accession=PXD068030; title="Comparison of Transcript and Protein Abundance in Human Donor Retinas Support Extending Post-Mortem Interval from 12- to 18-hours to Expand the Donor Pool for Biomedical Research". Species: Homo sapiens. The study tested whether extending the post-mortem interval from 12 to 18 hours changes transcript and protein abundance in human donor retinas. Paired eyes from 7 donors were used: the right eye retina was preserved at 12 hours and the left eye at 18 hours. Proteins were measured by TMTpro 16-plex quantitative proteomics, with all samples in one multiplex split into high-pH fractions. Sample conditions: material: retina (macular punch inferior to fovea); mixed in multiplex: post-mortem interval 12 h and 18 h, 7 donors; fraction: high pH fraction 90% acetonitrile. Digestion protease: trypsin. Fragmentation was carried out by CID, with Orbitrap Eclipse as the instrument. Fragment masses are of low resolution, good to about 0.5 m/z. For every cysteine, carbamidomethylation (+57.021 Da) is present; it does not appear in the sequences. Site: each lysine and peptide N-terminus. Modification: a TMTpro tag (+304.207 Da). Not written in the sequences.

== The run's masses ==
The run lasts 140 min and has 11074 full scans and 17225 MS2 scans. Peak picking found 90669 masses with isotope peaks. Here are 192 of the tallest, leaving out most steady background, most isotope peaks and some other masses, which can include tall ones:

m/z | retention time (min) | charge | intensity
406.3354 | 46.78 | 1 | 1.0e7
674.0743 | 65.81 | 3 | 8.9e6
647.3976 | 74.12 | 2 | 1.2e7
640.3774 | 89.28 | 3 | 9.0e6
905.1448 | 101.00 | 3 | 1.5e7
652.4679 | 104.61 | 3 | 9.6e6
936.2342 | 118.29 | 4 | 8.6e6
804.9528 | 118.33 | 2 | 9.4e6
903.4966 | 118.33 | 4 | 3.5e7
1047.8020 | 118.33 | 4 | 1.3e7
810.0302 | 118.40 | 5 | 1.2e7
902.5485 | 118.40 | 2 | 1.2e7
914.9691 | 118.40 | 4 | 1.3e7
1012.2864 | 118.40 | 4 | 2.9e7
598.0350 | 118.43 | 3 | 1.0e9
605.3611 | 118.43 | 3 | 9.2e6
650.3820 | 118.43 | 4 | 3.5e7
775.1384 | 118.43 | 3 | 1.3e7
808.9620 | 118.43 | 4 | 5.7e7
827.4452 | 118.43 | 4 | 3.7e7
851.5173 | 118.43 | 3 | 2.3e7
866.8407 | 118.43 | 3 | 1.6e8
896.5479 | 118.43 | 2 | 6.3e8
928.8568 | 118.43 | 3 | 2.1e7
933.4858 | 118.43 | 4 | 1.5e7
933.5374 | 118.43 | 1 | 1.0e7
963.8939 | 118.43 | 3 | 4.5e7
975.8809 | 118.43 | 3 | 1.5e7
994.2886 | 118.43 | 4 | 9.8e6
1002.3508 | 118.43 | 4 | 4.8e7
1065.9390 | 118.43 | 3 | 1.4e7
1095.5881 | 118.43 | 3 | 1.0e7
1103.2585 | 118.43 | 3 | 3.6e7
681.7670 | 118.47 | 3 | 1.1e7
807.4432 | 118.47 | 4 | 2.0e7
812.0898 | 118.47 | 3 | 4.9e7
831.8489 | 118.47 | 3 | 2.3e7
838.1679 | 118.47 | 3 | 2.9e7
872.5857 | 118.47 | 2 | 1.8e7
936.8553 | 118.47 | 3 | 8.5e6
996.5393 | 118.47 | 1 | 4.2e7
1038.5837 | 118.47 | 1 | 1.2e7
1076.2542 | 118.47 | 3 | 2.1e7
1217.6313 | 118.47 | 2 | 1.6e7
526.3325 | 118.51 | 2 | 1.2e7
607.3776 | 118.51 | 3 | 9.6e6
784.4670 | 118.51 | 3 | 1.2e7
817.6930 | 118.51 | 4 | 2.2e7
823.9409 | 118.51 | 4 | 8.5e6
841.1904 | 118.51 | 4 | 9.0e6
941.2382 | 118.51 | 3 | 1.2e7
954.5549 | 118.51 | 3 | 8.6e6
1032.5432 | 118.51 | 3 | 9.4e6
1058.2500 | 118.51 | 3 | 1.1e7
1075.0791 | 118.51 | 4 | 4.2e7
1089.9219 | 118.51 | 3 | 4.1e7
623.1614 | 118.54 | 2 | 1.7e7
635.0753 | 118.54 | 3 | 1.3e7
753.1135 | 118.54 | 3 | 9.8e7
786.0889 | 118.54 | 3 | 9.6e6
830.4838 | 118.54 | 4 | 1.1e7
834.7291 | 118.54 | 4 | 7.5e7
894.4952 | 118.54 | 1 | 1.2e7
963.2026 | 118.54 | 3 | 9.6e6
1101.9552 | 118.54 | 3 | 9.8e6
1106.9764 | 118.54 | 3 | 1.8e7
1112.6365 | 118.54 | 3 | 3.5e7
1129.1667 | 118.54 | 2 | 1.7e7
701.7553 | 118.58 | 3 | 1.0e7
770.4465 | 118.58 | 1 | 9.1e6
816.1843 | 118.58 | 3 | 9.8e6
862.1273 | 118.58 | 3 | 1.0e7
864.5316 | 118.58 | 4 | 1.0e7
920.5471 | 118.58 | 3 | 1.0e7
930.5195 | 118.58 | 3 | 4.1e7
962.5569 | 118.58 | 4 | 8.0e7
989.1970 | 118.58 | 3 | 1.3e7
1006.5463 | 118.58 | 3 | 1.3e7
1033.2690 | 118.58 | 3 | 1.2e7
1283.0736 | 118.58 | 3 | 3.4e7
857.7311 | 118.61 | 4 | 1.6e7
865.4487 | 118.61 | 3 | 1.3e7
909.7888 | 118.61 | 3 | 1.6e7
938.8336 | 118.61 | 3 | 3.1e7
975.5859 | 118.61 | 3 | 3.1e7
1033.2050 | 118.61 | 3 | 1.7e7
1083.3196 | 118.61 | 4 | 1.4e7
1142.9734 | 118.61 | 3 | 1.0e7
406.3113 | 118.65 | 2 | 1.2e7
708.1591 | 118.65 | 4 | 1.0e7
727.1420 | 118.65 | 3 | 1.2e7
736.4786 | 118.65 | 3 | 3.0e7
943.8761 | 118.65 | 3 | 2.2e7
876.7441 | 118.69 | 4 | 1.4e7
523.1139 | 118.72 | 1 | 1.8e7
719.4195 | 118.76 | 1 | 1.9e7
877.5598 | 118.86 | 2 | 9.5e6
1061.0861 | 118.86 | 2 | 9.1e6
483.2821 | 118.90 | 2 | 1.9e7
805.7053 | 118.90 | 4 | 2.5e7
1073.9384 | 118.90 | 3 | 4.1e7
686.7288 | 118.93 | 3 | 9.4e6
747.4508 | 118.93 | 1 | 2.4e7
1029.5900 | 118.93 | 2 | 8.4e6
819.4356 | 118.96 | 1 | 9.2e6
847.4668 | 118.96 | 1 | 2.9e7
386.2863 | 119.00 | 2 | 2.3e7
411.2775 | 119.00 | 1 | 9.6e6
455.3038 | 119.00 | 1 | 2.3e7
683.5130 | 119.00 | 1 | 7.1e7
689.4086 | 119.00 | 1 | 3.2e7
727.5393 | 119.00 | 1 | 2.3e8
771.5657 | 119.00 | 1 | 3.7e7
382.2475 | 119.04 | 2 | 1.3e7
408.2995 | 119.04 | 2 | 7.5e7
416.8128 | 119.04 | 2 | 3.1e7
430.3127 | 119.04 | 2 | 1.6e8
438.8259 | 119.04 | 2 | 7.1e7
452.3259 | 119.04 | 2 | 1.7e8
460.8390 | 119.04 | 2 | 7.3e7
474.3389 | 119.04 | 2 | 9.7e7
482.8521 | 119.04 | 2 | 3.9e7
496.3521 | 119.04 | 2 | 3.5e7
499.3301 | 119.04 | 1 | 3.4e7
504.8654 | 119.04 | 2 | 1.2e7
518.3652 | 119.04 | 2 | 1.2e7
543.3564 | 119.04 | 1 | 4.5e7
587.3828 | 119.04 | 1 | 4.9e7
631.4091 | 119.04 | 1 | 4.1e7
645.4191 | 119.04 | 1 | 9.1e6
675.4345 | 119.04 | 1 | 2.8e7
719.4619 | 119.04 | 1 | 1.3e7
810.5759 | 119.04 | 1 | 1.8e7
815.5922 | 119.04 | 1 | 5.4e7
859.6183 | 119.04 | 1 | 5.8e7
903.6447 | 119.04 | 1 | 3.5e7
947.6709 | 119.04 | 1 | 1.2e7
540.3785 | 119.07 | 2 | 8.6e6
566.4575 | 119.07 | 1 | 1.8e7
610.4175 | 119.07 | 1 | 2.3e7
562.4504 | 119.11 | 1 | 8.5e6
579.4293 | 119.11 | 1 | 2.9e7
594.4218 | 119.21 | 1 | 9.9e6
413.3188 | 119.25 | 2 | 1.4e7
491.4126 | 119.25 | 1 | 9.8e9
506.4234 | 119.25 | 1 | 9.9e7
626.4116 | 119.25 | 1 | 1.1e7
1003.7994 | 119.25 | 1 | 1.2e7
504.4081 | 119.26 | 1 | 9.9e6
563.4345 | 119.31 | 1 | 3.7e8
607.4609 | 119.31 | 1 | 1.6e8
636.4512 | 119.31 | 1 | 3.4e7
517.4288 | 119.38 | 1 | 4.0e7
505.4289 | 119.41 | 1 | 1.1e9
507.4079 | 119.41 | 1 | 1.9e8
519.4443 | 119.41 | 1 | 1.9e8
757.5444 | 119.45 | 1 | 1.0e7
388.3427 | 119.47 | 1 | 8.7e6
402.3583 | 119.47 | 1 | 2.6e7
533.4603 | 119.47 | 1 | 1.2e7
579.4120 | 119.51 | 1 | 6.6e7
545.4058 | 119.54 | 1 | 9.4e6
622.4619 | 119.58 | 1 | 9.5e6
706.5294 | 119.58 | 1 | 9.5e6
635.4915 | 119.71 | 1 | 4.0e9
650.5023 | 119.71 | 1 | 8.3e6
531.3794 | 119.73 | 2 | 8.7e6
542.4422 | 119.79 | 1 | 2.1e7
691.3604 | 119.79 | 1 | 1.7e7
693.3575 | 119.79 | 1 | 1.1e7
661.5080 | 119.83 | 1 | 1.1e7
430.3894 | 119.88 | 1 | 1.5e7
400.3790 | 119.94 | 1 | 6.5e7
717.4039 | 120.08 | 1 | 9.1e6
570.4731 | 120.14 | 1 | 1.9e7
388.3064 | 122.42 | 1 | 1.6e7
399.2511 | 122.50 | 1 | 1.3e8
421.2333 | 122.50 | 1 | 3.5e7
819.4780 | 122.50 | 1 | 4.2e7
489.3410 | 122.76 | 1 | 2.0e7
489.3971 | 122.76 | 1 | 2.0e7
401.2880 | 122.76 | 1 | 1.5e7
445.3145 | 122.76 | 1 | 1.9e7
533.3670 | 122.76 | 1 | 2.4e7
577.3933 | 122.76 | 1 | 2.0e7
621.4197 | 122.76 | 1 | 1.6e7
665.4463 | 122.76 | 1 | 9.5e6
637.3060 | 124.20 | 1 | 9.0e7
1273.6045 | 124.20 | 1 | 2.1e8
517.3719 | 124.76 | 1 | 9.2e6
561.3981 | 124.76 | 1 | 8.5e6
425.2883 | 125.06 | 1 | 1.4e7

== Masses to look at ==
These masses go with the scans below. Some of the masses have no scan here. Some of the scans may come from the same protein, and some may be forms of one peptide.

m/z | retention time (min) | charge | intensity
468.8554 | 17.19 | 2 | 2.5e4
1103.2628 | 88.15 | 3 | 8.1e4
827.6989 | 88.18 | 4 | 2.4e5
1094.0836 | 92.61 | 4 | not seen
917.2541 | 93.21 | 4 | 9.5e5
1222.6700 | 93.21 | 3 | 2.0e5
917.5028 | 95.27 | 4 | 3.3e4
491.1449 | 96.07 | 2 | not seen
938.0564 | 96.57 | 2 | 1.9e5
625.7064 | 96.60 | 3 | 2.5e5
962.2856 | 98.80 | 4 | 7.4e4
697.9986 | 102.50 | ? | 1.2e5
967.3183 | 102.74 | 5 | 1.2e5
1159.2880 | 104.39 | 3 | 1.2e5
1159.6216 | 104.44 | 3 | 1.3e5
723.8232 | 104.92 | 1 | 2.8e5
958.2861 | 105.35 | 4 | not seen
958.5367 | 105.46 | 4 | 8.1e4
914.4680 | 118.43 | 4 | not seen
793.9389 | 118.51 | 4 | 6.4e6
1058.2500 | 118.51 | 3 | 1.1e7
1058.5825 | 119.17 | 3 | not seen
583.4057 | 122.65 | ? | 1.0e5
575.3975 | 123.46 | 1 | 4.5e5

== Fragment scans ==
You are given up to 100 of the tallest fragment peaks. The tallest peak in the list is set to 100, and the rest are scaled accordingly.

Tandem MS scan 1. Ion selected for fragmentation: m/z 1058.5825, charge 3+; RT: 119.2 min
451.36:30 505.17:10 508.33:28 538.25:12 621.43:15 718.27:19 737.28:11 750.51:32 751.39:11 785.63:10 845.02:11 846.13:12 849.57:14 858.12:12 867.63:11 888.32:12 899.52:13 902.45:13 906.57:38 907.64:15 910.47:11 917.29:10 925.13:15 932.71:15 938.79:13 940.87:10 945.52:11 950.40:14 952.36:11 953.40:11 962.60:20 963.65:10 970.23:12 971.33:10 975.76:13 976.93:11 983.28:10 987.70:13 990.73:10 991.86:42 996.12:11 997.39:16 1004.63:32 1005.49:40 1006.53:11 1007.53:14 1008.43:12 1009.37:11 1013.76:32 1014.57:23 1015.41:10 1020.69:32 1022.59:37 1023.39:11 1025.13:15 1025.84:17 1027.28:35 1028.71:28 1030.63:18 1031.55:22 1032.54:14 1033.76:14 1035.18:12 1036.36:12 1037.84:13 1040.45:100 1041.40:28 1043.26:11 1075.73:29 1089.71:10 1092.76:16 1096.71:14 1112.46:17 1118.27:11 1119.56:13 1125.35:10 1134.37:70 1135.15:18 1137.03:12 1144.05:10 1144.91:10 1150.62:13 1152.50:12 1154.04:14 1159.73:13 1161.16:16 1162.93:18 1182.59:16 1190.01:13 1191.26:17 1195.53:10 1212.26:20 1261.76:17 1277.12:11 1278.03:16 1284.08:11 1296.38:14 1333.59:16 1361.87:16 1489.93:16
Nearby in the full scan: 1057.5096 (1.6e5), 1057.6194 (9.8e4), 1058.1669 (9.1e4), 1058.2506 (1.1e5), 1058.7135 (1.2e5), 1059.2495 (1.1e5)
Best match: IFVQGIIWDINSFDQWGVELGK with an M+1 precursor
Est. probability: 0.60
Not ruled out: IFVQGIIWDINSFDQ[Deamidated]WGVELGK (prob. 0.15); IFVQGIIWDIN[Deamidated]SFDQWGVELGK (prob. 0.10)
Annotation under the best match:
451.36: y1+
508.33: y2+
621.43: y3+
750.51: y4+
751.39: y4+ isotope
785.63: y11++
846.13: b12++
849.57: y5+ or b5+
906.57: y6+
907.64: y6+ isotope
962.60: b6+
963.65: b6+ isotope
1075.73: b7+
1092.76: y7+
1134.37: b16++
1162.93: y17++ or b17++
1191.26: y18++
1212.26: b18++
1261.76: b8+
1361.87: b21++
1489.93: b10+

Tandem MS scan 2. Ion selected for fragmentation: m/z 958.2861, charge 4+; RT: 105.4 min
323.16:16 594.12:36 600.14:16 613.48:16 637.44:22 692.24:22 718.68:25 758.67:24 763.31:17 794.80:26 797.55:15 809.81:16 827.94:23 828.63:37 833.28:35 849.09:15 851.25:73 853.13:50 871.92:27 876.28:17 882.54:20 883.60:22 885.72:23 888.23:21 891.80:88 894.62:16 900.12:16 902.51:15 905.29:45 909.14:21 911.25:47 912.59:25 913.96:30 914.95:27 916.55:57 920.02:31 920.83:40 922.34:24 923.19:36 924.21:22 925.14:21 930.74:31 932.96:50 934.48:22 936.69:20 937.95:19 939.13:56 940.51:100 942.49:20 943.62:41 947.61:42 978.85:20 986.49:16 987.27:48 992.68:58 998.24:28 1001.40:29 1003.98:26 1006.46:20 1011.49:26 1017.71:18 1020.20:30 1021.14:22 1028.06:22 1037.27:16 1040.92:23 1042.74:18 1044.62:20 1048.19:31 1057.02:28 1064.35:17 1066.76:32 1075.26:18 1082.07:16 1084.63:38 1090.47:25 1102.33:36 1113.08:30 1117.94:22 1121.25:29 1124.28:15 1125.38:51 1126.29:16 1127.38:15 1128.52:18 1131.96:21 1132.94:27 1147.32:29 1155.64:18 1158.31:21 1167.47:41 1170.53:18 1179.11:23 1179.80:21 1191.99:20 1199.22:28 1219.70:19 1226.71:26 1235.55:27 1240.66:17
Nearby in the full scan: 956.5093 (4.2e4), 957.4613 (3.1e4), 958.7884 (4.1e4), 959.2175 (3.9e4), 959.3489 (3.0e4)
Best match: ISLPLPNFSSLN[Deamidated]LRETNLDSLPLVDTHSK
Est. probability: 0.65
Not ruled out: ISLPLPN[Deamidated]FSSLNLRETNLDSLPLVDTHSK (prob. 0.15); ISLPLPNFSSLNLR[Deamidated]ETNLDSLPLVDTHSK (prob. 0.10)
Same sequence; the site is what is uncertain.
Annotation under the best match:
828.63: b5+
987.27: y15++
1044.62: b16++
1158.31: b18++
1179.11: y18++

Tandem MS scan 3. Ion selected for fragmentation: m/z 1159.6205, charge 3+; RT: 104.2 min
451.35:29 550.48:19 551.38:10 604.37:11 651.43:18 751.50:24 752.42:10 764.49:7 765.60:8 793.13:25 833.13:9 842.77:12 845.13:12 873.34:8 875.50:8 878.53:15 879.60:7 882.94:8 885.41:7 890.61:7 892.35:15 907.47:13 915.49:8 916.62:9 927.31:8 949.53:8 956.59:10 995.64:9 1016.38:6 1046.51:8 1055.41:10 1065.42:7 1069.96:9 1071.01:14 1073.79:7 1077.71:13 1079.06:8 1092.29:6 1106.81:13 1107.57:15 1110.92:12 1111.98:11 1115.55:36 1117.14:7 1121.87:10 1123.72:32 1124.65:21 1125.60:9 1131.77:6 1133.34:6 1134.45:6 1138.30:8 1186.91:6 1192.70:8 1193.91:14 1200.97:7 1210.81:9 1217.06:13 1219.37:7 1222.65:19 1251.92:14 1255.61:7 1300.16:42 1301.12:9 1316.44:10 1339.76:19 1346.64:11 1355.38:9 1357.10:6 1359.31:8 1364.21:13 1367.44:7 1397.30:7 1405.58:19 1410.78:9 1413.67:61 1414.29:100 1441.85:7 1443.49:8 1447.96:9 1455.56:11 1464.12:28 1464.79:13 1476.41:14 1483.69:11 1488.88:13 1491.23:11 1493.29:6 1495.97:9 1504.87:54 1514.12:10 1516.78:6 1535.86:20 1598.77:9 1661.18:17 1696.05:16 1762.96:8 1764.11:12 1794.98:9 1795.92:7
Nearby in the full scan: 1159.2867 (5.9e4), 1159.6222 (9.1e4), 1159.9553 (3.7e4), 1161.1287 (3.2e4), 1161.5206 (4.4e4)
Best match: EAVFPFQ[Deamidated]PGSVAEVCITFDQANLTVK
Est. probability: 0.90
Annotation:
451.35: y1+
550.48: y2+
604.37: b3+
651.43: y3+
751.50: b4+
752.42: b4+ isotope
764.49: y4+
833.13: b13++
878.53: y5+
879.60: y5+ isotope
949.53: y6+
995.64: b6+
1077.71: y7+
1107.57: b7-NH3+
1192.70: y8+
1255.61: b20-H2O++
1300.16: b21++
1339.76: y9+
1364.21: y22++
1413.67: b23++
1464.79: b11+
1504.87: b25-H2O++
1535.86: b12+
1794.98: y13-H2O+
1795.92: y13-H2O+ isotope

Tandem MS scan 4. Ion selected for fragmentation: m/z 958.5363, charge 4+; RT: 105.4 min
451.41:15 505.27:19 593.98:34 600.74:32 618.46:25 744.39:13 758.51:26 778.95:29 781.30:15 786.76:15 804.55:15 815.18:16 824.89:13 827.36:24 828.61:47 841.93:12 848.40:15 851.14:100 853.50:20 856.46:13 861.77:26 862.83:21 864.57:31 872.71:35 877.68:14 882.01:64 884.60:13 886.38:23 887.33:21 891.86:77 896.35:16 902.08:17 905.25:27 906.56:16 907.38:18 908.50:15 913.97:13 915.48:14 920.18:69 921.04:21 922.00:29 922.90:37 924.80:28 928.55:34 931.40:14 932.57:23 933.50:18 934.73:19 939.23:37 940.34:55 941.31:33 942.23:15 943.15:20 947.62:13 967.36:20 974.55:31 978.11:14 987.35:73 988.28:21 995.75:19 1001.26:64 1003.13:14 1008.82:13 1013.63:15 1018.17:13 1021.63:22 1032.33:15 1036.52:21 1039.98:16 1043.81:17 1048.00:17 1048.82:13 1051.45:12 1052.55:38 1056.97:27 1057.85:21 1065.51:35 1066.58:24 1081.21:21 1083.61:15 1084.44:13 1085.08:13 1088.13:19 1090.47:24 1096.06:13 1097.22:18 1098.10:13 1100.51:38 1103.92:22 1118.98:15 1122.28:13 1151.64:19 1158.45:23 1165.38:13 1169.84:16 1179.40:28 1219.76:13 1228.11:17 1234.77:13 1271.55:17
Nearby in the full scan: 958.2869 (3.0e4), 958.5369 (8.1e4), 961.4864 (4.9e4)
Best match: ISLPLPNFSSLNLRETN[Deamidated]LDSLPLVDTHSK with an M+1 precursor
Est. probability: 0.85
Annotation:
451.41: y1+
505.27: b2+
618.46: b3+
828.61: b5+
872.71: y13++
920.18: b14-H2O++
922.90: y14++
987.35: y15++
1021.63: b7-H2O+
1065.51: y16++
1122.28: y17++
1158.45: b18++
1179.40: y18++

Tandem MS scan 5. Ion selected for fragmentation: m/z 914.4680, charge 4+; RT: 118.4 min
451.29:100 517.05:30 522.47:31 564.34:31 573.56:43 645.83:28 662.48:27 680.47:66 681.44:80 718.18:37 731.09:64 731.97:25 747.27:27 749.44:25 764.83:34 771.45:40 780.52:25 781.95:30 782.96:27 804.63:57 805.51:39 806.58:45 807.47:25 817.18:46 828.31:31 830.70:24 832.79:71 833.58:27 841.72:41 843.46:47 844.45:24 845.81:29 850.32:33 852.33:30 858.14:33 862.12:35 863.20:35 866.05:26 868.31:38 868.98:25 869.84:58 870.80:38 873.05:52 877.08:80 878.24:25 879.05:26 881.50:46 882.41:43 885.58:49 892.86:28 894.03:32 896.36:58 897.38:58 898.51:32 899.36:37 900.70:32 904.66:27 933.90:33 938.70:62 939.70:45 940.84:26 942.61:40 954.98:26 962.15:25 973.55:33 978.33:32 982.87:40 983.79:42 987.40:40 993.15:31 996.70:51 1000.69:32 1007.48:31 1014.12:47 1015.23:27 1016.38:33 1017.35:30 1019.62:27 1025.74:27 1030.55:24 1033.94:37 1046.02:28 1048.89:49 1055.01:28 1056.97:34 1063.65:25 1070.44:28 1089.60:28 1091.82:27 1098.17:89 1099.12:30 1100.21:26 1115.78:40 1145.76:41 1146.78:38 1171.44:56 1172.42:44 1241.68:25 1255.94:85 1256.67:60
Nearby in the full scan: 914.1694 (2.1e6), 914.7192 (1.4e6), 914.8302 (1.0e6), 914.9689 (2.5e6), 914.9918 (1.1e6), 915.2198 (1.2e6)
Best match: SGPEYASFFAVM[Oxidation]GASAAMVFSALGAAYGTAK
Est. probability: 0.85
Annotation:
451.29: y1+
522.47: y2+
662.48: y4-H2O+
680.47: y4+
780.52: y13++
843.46: y5+
844.45: y5+ isotope
881.50: y15++
1098.17: y20++ or b19++
1241.68: b22-H2O++
1256.67: y23++

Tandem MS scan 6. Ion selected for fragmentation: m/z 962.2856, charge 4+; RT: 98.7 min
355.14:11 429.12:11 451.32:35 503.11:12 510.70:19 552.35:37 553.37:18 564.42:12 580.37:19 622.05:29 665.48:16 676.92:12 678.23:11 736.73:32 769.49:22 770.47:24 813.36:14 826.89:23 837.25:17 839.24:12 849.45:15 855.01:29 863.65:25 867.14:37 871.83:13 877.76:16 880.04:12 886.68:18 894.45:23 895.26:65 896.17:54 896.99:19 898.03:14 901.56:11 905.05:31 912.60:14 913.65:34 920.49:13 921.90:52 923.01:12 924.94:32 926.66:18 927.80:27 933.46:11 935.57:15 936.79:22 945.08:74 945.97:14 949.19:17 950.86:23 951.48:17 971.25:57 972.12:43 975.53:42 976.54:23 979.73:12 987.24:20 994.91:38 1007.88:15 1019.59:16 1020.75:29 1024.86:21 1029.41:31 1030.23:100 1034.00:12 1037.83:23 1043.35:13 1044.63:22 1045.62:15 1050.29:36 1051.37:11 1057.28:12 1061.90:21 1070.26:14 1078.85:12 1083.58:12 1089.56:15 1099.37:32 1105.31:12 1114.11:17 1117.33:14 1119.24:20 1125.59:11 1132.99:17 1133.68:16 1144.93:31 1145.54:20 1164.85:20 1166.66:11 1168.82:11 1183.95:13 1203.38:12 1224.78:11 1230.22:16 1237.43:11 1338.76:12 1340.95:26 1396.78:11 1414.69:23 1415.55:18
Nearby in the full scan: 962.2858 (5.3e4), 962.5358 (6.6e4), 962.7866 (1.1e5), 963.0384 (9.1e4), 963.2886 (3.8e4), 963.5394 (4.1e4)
Best match: QDSNLIGPEGGVLSSTVVPQVQAVFPEGALTK
Est. probability: 0.90
Annotation:
451.32: y1+
552.35: y2+
665.48: y3+
736.73: y4+
895.26: y14++
971.25: b17-H2O++
975.53: b6+
976.54: b6+ isotope
1019.59: y7+
1029.41: b18++
1044.63: y17++
1166.66: y8+
1340.95: b24++

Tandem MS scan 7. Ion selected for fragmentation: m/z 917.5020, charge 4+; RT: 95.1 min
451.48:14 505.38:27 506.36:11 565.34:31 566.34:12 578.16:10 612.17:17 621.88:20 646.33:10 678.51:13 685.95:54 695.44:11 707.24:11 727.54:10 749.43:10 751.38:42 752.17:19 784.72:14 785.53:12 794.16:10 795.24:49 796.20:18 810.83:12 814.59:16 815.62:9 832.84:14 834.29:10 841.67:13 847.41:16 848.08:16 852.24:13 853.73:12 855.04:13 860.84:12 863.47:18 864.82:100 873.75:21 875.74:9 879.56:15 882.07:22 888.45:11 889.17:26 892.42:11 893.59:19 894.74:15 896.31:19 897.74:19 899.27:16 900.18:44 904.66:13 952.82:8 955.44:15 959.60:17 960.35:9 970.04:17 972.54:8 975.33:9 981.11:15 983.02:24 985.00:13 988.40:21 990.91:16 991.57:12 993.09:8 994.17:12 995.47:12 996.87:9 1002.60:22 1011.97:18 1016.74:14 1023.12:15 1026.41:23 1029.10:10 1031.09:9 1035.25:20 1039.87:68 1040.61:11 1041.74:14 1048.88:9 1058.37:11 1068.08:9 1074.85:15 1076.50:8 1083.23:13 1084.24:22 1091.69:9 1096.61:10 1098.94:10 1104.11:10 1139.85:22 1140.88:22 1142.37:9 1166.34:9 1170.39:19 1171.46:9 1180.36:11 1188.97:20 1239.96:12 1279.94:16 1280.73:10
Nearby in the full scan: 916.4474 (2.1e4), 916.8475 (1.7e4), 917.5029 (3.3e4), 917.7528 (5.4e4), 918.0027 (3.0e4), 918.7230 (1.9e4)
Best match: TVPPAVTGITFLSGGQSEEEASINLN[Deamidated]AINK
Est. probability: 0.55
Not ruled out: TVPPAVTGITFLSGGQSEEEASIN[Deamidated]LNAINK (prob. 0.35)
Same sequence; the site is what is uncertain.
Annotation under the best match:
451.48: y1+
505.38: b2+
506.36: b2+ isotope
565.34: y2+
566.34: y2+ isotope
678.51: y3+
795.24: b13++
852.24: b15++
864.82: y5+
959.60: b17++ or y6-H2O+
1039.87: y17++
1091.69: y7+
1188.97: b21++

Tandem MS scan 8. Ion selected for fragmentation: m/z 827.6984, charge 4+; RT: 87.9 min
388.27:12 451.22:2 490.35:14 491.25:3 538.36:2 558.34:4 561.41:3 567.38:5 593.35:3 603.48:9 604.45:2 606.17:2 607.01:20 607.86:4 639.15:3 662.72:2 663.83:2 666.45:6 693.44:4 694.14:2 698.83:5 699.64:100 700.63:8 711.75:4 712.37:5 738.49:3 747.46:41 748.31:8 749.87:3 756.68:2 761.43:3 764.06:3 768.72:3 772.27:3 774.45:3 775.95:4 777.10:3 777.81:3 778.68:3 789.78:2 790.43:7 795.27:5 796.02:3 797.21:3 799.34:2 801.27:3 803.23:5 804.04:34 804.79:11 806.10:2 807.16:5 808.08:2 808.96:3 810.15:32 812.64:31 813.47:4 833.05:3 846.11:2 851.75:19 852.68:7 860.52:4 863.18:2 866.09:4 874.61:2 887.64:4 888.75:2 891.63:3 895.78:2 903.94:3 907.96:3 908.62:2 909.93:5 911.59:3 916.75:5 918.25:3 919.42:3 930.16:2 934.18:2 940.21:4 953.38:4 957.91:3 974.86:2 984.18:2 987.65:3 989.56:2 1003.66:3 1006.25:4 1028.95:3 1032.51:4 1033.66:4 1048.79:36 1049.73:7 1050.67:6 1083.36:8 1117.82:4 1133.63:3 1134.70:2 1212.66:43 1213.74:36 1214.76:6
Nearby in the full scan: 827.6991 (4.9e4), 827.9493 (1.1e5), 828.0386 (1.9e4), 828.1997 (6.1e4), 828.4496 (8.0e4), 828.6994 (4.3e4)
Best match: EGDALELTCEAIGKPQPVMVTWVR
Est. probability: 0.99
Annotation:
561.41: y4+
607.01: y10++
747.46: b11++
790.43: b5+
804.04: b12++
851.75: y12++
987.65: y8+
1032.51: b7+
1048.79: b14++
1133.63: b8+
1134.70: b8+ isotope
1212.66: y10+
1213.74: y10+ isotope

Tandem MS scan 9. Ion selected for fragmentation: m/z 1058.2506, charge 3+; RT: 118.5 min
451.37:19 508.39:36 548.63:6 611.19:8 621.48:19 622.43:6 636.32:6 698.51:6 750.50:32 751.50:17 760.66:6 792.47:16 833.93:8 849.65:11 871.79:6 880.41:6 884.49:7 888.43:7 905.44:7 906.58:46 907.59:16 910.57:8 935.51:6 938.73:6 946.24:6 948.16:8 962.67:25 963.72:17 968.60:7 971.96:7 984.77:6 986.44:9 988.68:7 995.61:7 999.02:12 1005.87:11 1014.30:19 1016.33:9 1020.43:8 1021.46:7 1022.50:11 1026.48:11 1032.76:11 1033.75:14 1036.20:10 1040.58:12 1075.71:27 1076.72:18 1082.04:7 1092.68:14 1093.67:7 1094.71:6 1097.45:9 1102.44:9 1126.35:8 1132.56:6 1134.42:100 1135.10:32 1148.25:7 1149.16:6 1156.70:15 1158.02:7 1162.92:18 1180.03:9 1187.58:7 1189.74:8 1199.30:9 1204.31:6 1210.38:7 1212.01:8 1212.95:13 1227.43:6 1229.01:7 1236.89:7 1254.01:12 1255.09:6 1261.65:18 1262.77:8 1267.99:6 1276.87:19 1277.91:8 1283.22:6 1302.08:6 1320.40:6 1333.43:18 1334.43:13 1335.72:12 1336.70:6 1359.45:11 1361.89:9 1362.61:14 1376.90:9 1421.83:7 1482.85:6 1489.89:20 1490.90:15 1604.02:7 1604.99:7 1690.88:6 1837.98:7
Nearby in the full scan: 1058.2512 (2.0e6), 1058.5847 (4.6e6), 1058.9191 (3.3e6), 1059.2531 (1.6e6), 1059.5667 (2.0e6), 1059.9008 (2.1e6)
Best match: IFVQGIIWDINSFDQWGVELGK
Est. probability: 0.99
Annotation:
451.37: y1+
508.39: y2+
621.48: y3+
622.43: y3+ isotope
750.50: y4+
751.50: y4+ isotope
792.47: b4+
849.65: y5+
906.58: y6+
907.59: y6+ isotope
910.57: b13-H2O++
962.67: b6+
963.72: b6+ isotope
1075.71: b7+
1076.72: b7+ isotope
1092.68: y7+
1093.67: y7+ isotope
1134.42: b16++
1162.92: y17++ or b17++
1261.65: b8+
1262.77: b8+ isotope
1276.87: b19++
1333.43: b20++
1335.72: y9+
1336.70: y9+ isotope
1361.89: b21++
1376.90: b9+
1482.85: y10+
1489.89: b10+
1490.90: b10+ isotope
1604.02: b11+
1604.99: b11+ isotope
1690.88: b12+
1837.98: b13+

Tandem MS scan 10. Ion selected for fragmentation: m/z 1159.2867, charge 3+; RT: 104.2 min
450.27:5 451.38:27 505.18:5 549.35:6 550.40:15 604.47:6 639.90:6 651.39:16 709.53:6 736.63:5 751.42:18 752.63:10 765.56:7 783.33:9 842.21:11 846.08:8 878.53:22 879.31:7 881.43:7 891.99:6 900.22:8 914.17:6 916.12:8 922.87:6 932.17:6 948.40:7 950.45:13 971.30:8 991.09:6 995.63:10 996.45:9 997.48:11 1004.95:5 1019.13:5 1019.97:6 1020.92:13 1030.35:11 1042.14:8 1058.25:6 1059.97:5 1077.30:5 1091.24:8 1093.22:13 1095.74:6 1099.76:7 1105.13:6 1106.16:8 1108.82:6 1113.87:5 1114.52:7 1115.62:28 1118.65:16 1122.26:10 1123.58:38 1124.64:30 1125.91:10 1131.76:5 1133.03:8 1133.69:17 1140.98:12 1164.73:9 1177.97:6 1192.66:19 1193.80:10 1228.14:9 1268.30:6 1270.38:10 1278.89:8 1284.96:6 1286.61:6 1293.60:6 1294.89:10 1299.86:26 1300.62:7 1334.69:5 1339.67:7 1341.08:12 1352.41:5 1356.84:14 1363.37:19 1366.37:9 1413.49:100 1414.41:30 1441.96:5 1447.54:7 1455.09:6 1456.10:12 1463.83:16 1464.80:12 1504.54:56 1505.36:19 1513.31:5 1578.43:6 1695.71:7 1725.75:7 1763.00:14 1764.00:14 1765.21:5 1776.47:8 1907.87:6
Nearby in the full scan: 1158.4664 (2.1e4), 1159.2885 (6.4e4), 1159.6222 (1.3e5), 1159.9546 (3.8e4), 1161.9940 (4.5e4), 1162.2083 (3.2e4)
Compared with scan 3, this peptide measures about 1.00 Da lighter. The peaks in common include scan 3's b21++, b23++, y1+, y2+, y3+, y5+, y8+ and y9+.
Best match: EAVFPFQPGSVAEVCITFDQANLTVK
Est. probability: 0.99
Annotation:
451.38: y1+
505.18: b2+
550.40: y2+
604.47: b3+
651.39: y3+
751.42: b4+
878.53: y5+
995.63: b6+
1091.24: y17-H2O++
1123.58: b7+
1124.64: b7+ isotope
1133.69: b18-H2O++
1192.66: y8+
1193.80: y8+ isotope
1299.86: b21++
1339.67: y9+
1356.84: b22++
1363.37: y22++
1413.49: b23++
1463.83: b11+
1464.80: b11+ isotope
1504.54: b25-H2O++
1763.00: b14+
1764.00: b14+ isotope

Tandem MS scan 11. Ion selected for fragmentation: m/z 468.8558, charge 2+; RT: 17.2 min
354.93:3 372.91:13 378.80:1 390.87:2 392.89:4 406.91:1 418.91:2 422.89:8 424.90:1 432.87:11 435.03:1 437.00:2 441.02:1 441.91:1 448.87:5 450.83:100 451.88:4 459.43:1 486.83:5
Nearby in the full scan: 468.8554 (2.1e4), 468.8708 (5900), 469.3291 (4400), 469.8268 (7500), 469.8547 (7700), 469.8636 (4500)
Best match: no reliable match

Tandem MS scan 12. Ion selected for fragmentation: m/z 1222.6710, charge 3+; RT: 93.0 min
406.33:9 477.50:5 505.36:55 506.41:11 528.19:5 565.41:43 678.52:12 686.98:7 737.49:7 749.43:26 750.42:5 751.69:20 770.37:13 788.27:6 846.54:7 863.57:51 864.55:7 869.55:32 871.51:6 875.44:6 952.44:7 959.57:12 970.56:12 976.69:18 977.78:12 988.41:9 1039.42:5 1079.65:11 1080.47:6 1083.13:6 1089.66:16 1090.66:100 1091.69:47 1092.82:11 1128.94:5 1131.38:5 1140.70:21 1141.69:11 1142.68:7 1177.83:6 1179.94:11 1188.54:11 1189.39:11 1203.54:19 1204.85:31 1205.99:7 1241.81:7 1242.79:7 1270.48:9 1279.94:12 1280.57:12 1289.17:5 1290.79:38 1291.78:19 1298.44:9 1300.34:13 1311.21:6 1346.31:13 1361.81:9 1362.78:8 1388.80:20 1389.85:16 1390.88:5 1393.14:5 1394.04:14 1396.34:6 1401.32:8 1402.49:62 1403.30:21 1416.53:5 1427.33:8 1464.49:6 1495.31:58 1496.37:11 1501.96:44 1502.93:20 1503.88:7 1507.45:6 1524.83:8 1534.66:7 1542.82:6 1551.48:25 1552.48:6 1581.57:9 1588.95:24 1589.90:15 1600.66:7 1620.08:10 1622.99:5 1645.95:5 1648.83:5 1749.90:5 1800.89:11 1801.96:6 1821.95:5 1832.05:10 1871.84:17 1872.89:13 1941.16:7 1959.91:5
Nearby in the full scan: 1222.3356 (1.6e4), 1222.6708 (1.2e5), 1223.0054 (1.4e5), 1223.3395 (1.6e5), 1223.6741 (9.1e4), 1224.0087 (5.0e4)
Best match: TVPPAVTGITFLSGGQSEEEASINLNAINK
Est. probability: 0.99
Annotation:
406.33: b1+
477.50: a2+
505.36: b2+
506.41: b2+ isotope
565.41: y2+
678.52: y3+
749.43: y4+
750.42: y4+ isotope
751.69: b12++
770.37: b5+
846.54: y5-NH3+
863.57: y5+
864.55: y5+ isotope
869.55: b6+
959.57: b17++ or y6-NH3+
970.56: b7+
976.69: y6+
977.78: y6+ isotope
1039.42: y17++
1079.65: b19-H2O++
1083.13: y18++
1090.66: y7+
1091.69: y7+ isotope
1140.70: b9+
1141.69: b9+ isotope
1188.54: b21++
1241.81: b10+
1279.94: b23-H2O++
1290.79: y9+
1291.78: y9+ isotope
1311.21: y22-H2O++
1361.81: y10+
1362.78: y10+ isotope
1388.80: b11+
1389.85: b11+ isotope
1402.49: b25++
1501.96: b12+
1502.93: b12+ isotope
1551.48: b28++
1581.57: y28++
1588.95: b13+
1589.90: b13+ isotope
1645.95: b14+

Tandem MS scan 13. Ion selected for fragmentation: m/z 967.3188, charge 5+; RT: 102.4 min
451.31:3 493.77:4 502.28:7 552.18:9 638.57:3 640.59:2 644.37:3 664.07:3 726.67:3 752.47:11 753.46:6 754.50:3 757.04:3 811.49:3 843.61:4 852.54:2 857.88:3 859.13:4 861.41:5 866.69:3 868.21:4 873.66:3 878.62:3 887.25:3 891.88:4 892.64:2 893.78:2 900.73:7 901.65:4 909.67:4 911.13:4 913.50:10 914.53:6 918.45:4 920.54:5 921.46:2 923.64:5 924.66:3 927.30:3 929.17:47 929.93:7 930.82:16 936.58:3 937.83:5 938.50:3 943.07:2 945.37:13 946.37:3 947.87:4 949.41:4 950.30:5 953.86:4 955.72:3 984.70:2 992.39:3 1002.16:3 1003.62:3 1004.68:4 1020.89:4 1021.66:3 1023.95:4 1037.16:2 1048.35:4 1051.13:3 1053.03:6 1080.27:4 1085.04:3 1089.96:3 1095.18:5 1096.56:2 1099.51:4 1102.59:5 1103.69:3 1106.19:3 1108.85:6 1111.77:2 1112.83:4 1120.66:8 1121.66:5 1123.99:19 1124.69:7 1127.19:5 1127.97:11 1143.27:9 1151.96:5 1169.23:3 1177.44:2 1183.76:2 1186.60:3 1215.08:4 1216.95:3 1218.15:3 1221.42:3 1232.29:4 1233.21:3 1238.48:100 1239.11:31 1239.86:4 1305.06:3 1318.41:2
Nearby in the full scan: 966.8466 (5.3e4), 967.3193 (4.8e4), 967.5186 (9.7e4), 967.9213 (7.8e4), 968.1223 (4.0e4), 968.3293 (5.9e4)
Best match: no confident match

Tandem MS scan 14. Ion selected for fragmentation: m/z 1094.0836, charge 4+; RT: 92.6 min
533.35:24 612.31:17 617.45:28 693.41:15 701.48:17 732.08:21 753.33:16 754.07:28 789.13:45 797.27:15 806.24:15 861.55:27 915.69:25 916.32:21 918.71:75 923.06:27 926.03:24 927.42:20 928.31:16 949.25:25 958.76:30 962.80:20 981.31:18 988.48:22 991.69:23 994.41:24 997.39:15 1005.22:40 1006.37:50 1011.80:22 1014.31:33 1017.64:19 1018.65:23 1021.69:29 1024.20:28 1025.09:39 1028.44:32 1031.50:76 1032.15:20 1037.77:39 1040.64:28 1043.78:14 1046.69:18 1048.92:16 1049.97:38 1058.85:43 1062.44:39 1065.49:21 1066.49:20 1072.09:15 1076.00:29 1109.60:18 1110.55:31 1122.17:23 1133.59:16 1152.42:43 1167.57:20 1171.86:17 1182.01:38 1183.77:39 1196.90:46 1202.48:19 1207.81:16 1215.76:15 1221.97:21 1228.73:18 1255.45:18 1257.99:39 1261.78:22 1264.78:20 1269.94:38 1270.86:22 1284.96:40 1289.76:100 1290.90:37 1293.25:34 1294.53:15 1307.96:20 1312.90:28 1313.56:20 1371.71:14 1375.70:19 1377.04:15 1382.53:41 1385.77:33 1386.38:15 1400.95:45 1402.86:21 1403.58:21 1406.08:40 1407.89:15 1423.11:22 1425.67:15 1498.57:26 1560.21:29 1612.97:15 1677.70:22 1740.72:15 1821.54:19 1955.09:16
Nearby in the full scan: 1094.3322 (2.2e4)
Best match: AQLDYVDLYLIHSPMSLKPGEELSPTDEN[Deamidated]GK
Est. probability: 0.85
Annotation:
533.35: y7++
617.45: b3+
918.71: b13++
994.41: b6+
1065.49: y7+
1076.00: b16++
1109.60: b7+
1152.42: y8+
1269.94: y18++
1289.76: b29+++
1313.56: y19++
1385.77: b9+
1425.67: b20++
1677.70: y13+
1821.54: y27++

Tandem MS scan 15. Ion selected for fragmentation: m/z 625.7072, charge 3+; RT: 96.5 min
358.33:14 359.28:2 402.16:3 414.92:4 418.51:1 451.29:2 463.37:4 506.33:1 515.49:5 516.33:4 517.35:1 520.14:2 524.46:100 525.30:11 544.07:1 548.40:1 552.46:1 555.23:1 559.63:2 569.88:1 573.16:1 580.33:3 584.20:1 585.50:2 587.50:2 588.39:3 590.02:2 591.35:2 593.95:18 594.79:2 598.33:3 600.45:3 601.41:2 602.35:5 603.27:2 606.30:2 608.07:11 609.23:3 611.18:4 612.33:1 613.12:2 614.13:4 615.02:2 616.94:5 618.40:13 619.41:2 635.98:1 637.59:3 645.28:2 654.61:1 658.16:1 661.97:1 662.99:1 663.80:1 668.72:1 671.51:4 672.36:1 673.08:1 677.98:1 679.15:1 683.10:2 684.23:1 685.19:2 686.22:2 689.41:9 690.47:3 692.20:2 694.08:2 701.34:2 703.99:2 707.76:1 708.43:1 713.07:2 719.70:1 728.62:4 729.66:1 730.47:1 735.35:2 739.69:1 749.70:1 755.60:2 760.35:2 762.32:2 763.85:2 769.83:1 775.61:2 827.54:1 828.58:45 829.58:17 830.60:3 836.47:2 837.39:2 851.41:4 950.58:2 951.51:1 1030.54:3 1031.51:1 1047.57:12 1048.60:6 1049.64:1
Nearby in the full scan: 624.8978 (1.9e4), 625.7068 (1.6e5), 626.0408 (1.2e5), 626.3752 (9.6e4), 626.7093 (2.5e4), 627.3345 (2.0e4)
Best match: ISLPLPNFSSLNLR
Est. probability: 0.99
Annotation:
358.33: b4++
402.16: y3+
524.46: y9++
593.95: b8++
600.45: b3-H2O+
602.35: y5+
603.27: y5+ isotope
618.40: b3+
619.41: b3+ isotope
689.41: y6+
690.47: y6+ isotope
828.58: b5+
829.58: b5+ isotope
836.47: y7+
1030.54: y9-NH3+
1031.51: y9-NH3+ isotope
1047.57: y9+
1048.60: y9+ isotope

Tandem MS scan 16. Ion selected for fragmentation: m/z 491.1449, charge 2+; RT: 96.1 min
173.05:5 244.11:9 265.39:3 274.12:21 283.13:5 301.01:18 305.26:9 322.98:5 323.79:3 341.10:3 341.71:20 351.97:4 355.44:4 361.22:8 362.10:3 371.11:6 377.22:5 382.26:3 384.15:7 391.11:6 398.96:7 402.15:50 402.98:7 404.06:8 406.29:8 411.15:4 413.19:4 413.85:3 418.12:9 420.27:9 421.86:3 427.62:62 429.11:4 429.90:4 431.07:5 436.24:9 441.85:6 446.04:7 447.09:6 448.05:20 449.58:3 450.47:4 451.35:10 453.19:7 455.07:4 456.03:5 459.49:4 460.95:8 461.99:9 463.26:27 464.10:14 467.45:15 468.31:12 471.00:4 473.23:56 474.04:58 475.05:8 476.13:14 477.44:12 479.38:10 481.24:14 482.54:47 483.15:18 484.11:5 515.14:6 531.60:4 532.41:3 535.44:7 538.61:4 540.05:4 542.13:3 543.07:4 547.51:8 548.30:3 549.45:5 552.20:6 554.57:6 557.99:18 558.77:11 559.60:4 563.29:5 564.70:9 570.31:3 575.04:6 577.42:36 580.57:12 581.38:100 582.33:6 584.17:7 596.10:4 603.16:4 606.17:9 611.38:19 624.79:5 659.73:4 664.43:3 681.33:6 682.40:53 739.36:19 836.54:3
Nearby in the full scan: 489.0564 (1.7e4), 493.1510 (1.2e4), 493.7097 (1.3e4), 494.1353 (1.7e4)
Best match: unidentified

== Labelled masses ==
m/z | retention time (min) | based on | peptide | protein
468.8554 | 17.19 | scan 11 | unassigned | -
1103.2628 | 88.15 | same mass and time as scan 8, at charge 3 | EGDALELTCEAIGKPQPVMVTWVR | CADM1
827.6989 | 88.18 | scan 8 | EGDALELTCEAIGKPQPVMVTWVR | CADM1
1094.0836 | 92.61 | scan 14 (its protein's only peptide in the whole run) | AQLDYVDLYLIHSPMSLKPGEELSPTDEN[Deamidated]GK | AKR1C3 (rests on one peptide)
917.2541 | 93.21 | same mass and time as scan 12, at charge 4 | TVPPAVTGITFLSGGQSEEEASINLNAINK | ALDOA
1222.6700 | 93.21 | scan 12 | TVPPAVTGITFLSGGQSEEEASINLNAINK | ALDOA
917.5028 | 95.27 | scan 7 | TVPPAVTGITFLSGGQSEEEASINLN[Deamidated]AINK (site uncertain) | ALDOA
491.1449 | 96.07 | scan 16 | unassigned | -
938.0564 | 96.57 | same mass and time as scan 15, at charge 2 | ISLPLPNFSSLNLR | VIM
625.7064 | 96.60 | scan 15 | ISLPLPNFSSLNLR | VIM
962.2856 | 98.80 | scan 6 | QDSNLIGPEGGVLSSTVVPQVQAVFPEGALTK | ANK2
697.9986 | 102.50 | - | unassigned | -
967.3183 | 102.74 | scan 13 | unassigned | -
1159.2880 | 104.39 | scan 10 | EAVFPFQPGSVAEVCITFDQANLTVK | LGALS1
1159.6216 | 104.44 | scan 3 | EAVFPFQ[Deamidated]PGSVAEVCITFDQANLTVK | LGALS1
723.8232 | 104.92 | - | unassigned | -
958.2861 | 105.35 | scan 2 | ISLPLPNFSSLN[Deamidated]LRETNLDSLPLVDTHSK (site uncertain) | VIM
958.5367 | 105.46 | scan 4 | ISLPLPNFSSLNLRETN[Deamidated]LDSLPLVDTHSK with an M+1 precursor | VIM
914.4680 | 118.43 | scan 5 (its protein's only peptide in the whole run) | SGPEYASFFAVM[Oxidation]GASAAMVFSALGAAYGTAK | ATP6V0C (rests on one peptide)
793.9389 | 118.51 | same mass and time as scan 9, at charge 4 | IFVQGIIWDINSFDQWGVELGK | GPI
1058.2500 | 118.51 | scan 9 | IFVQGIIWDINSFDQWGVELGK | GPI
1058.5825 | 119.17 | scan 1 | IFVQGIIWDINSFDQWGVELGK with an M+1 precursor (modification uncertain) | GPI
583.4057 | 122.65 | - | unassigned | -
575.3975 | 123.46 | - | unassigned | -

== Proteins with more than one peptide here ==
- Scans 2, 4 and 15: 2 peptides of Vimentin (VIM, P08670). These scans cover residues 411-439 of its 466 residues.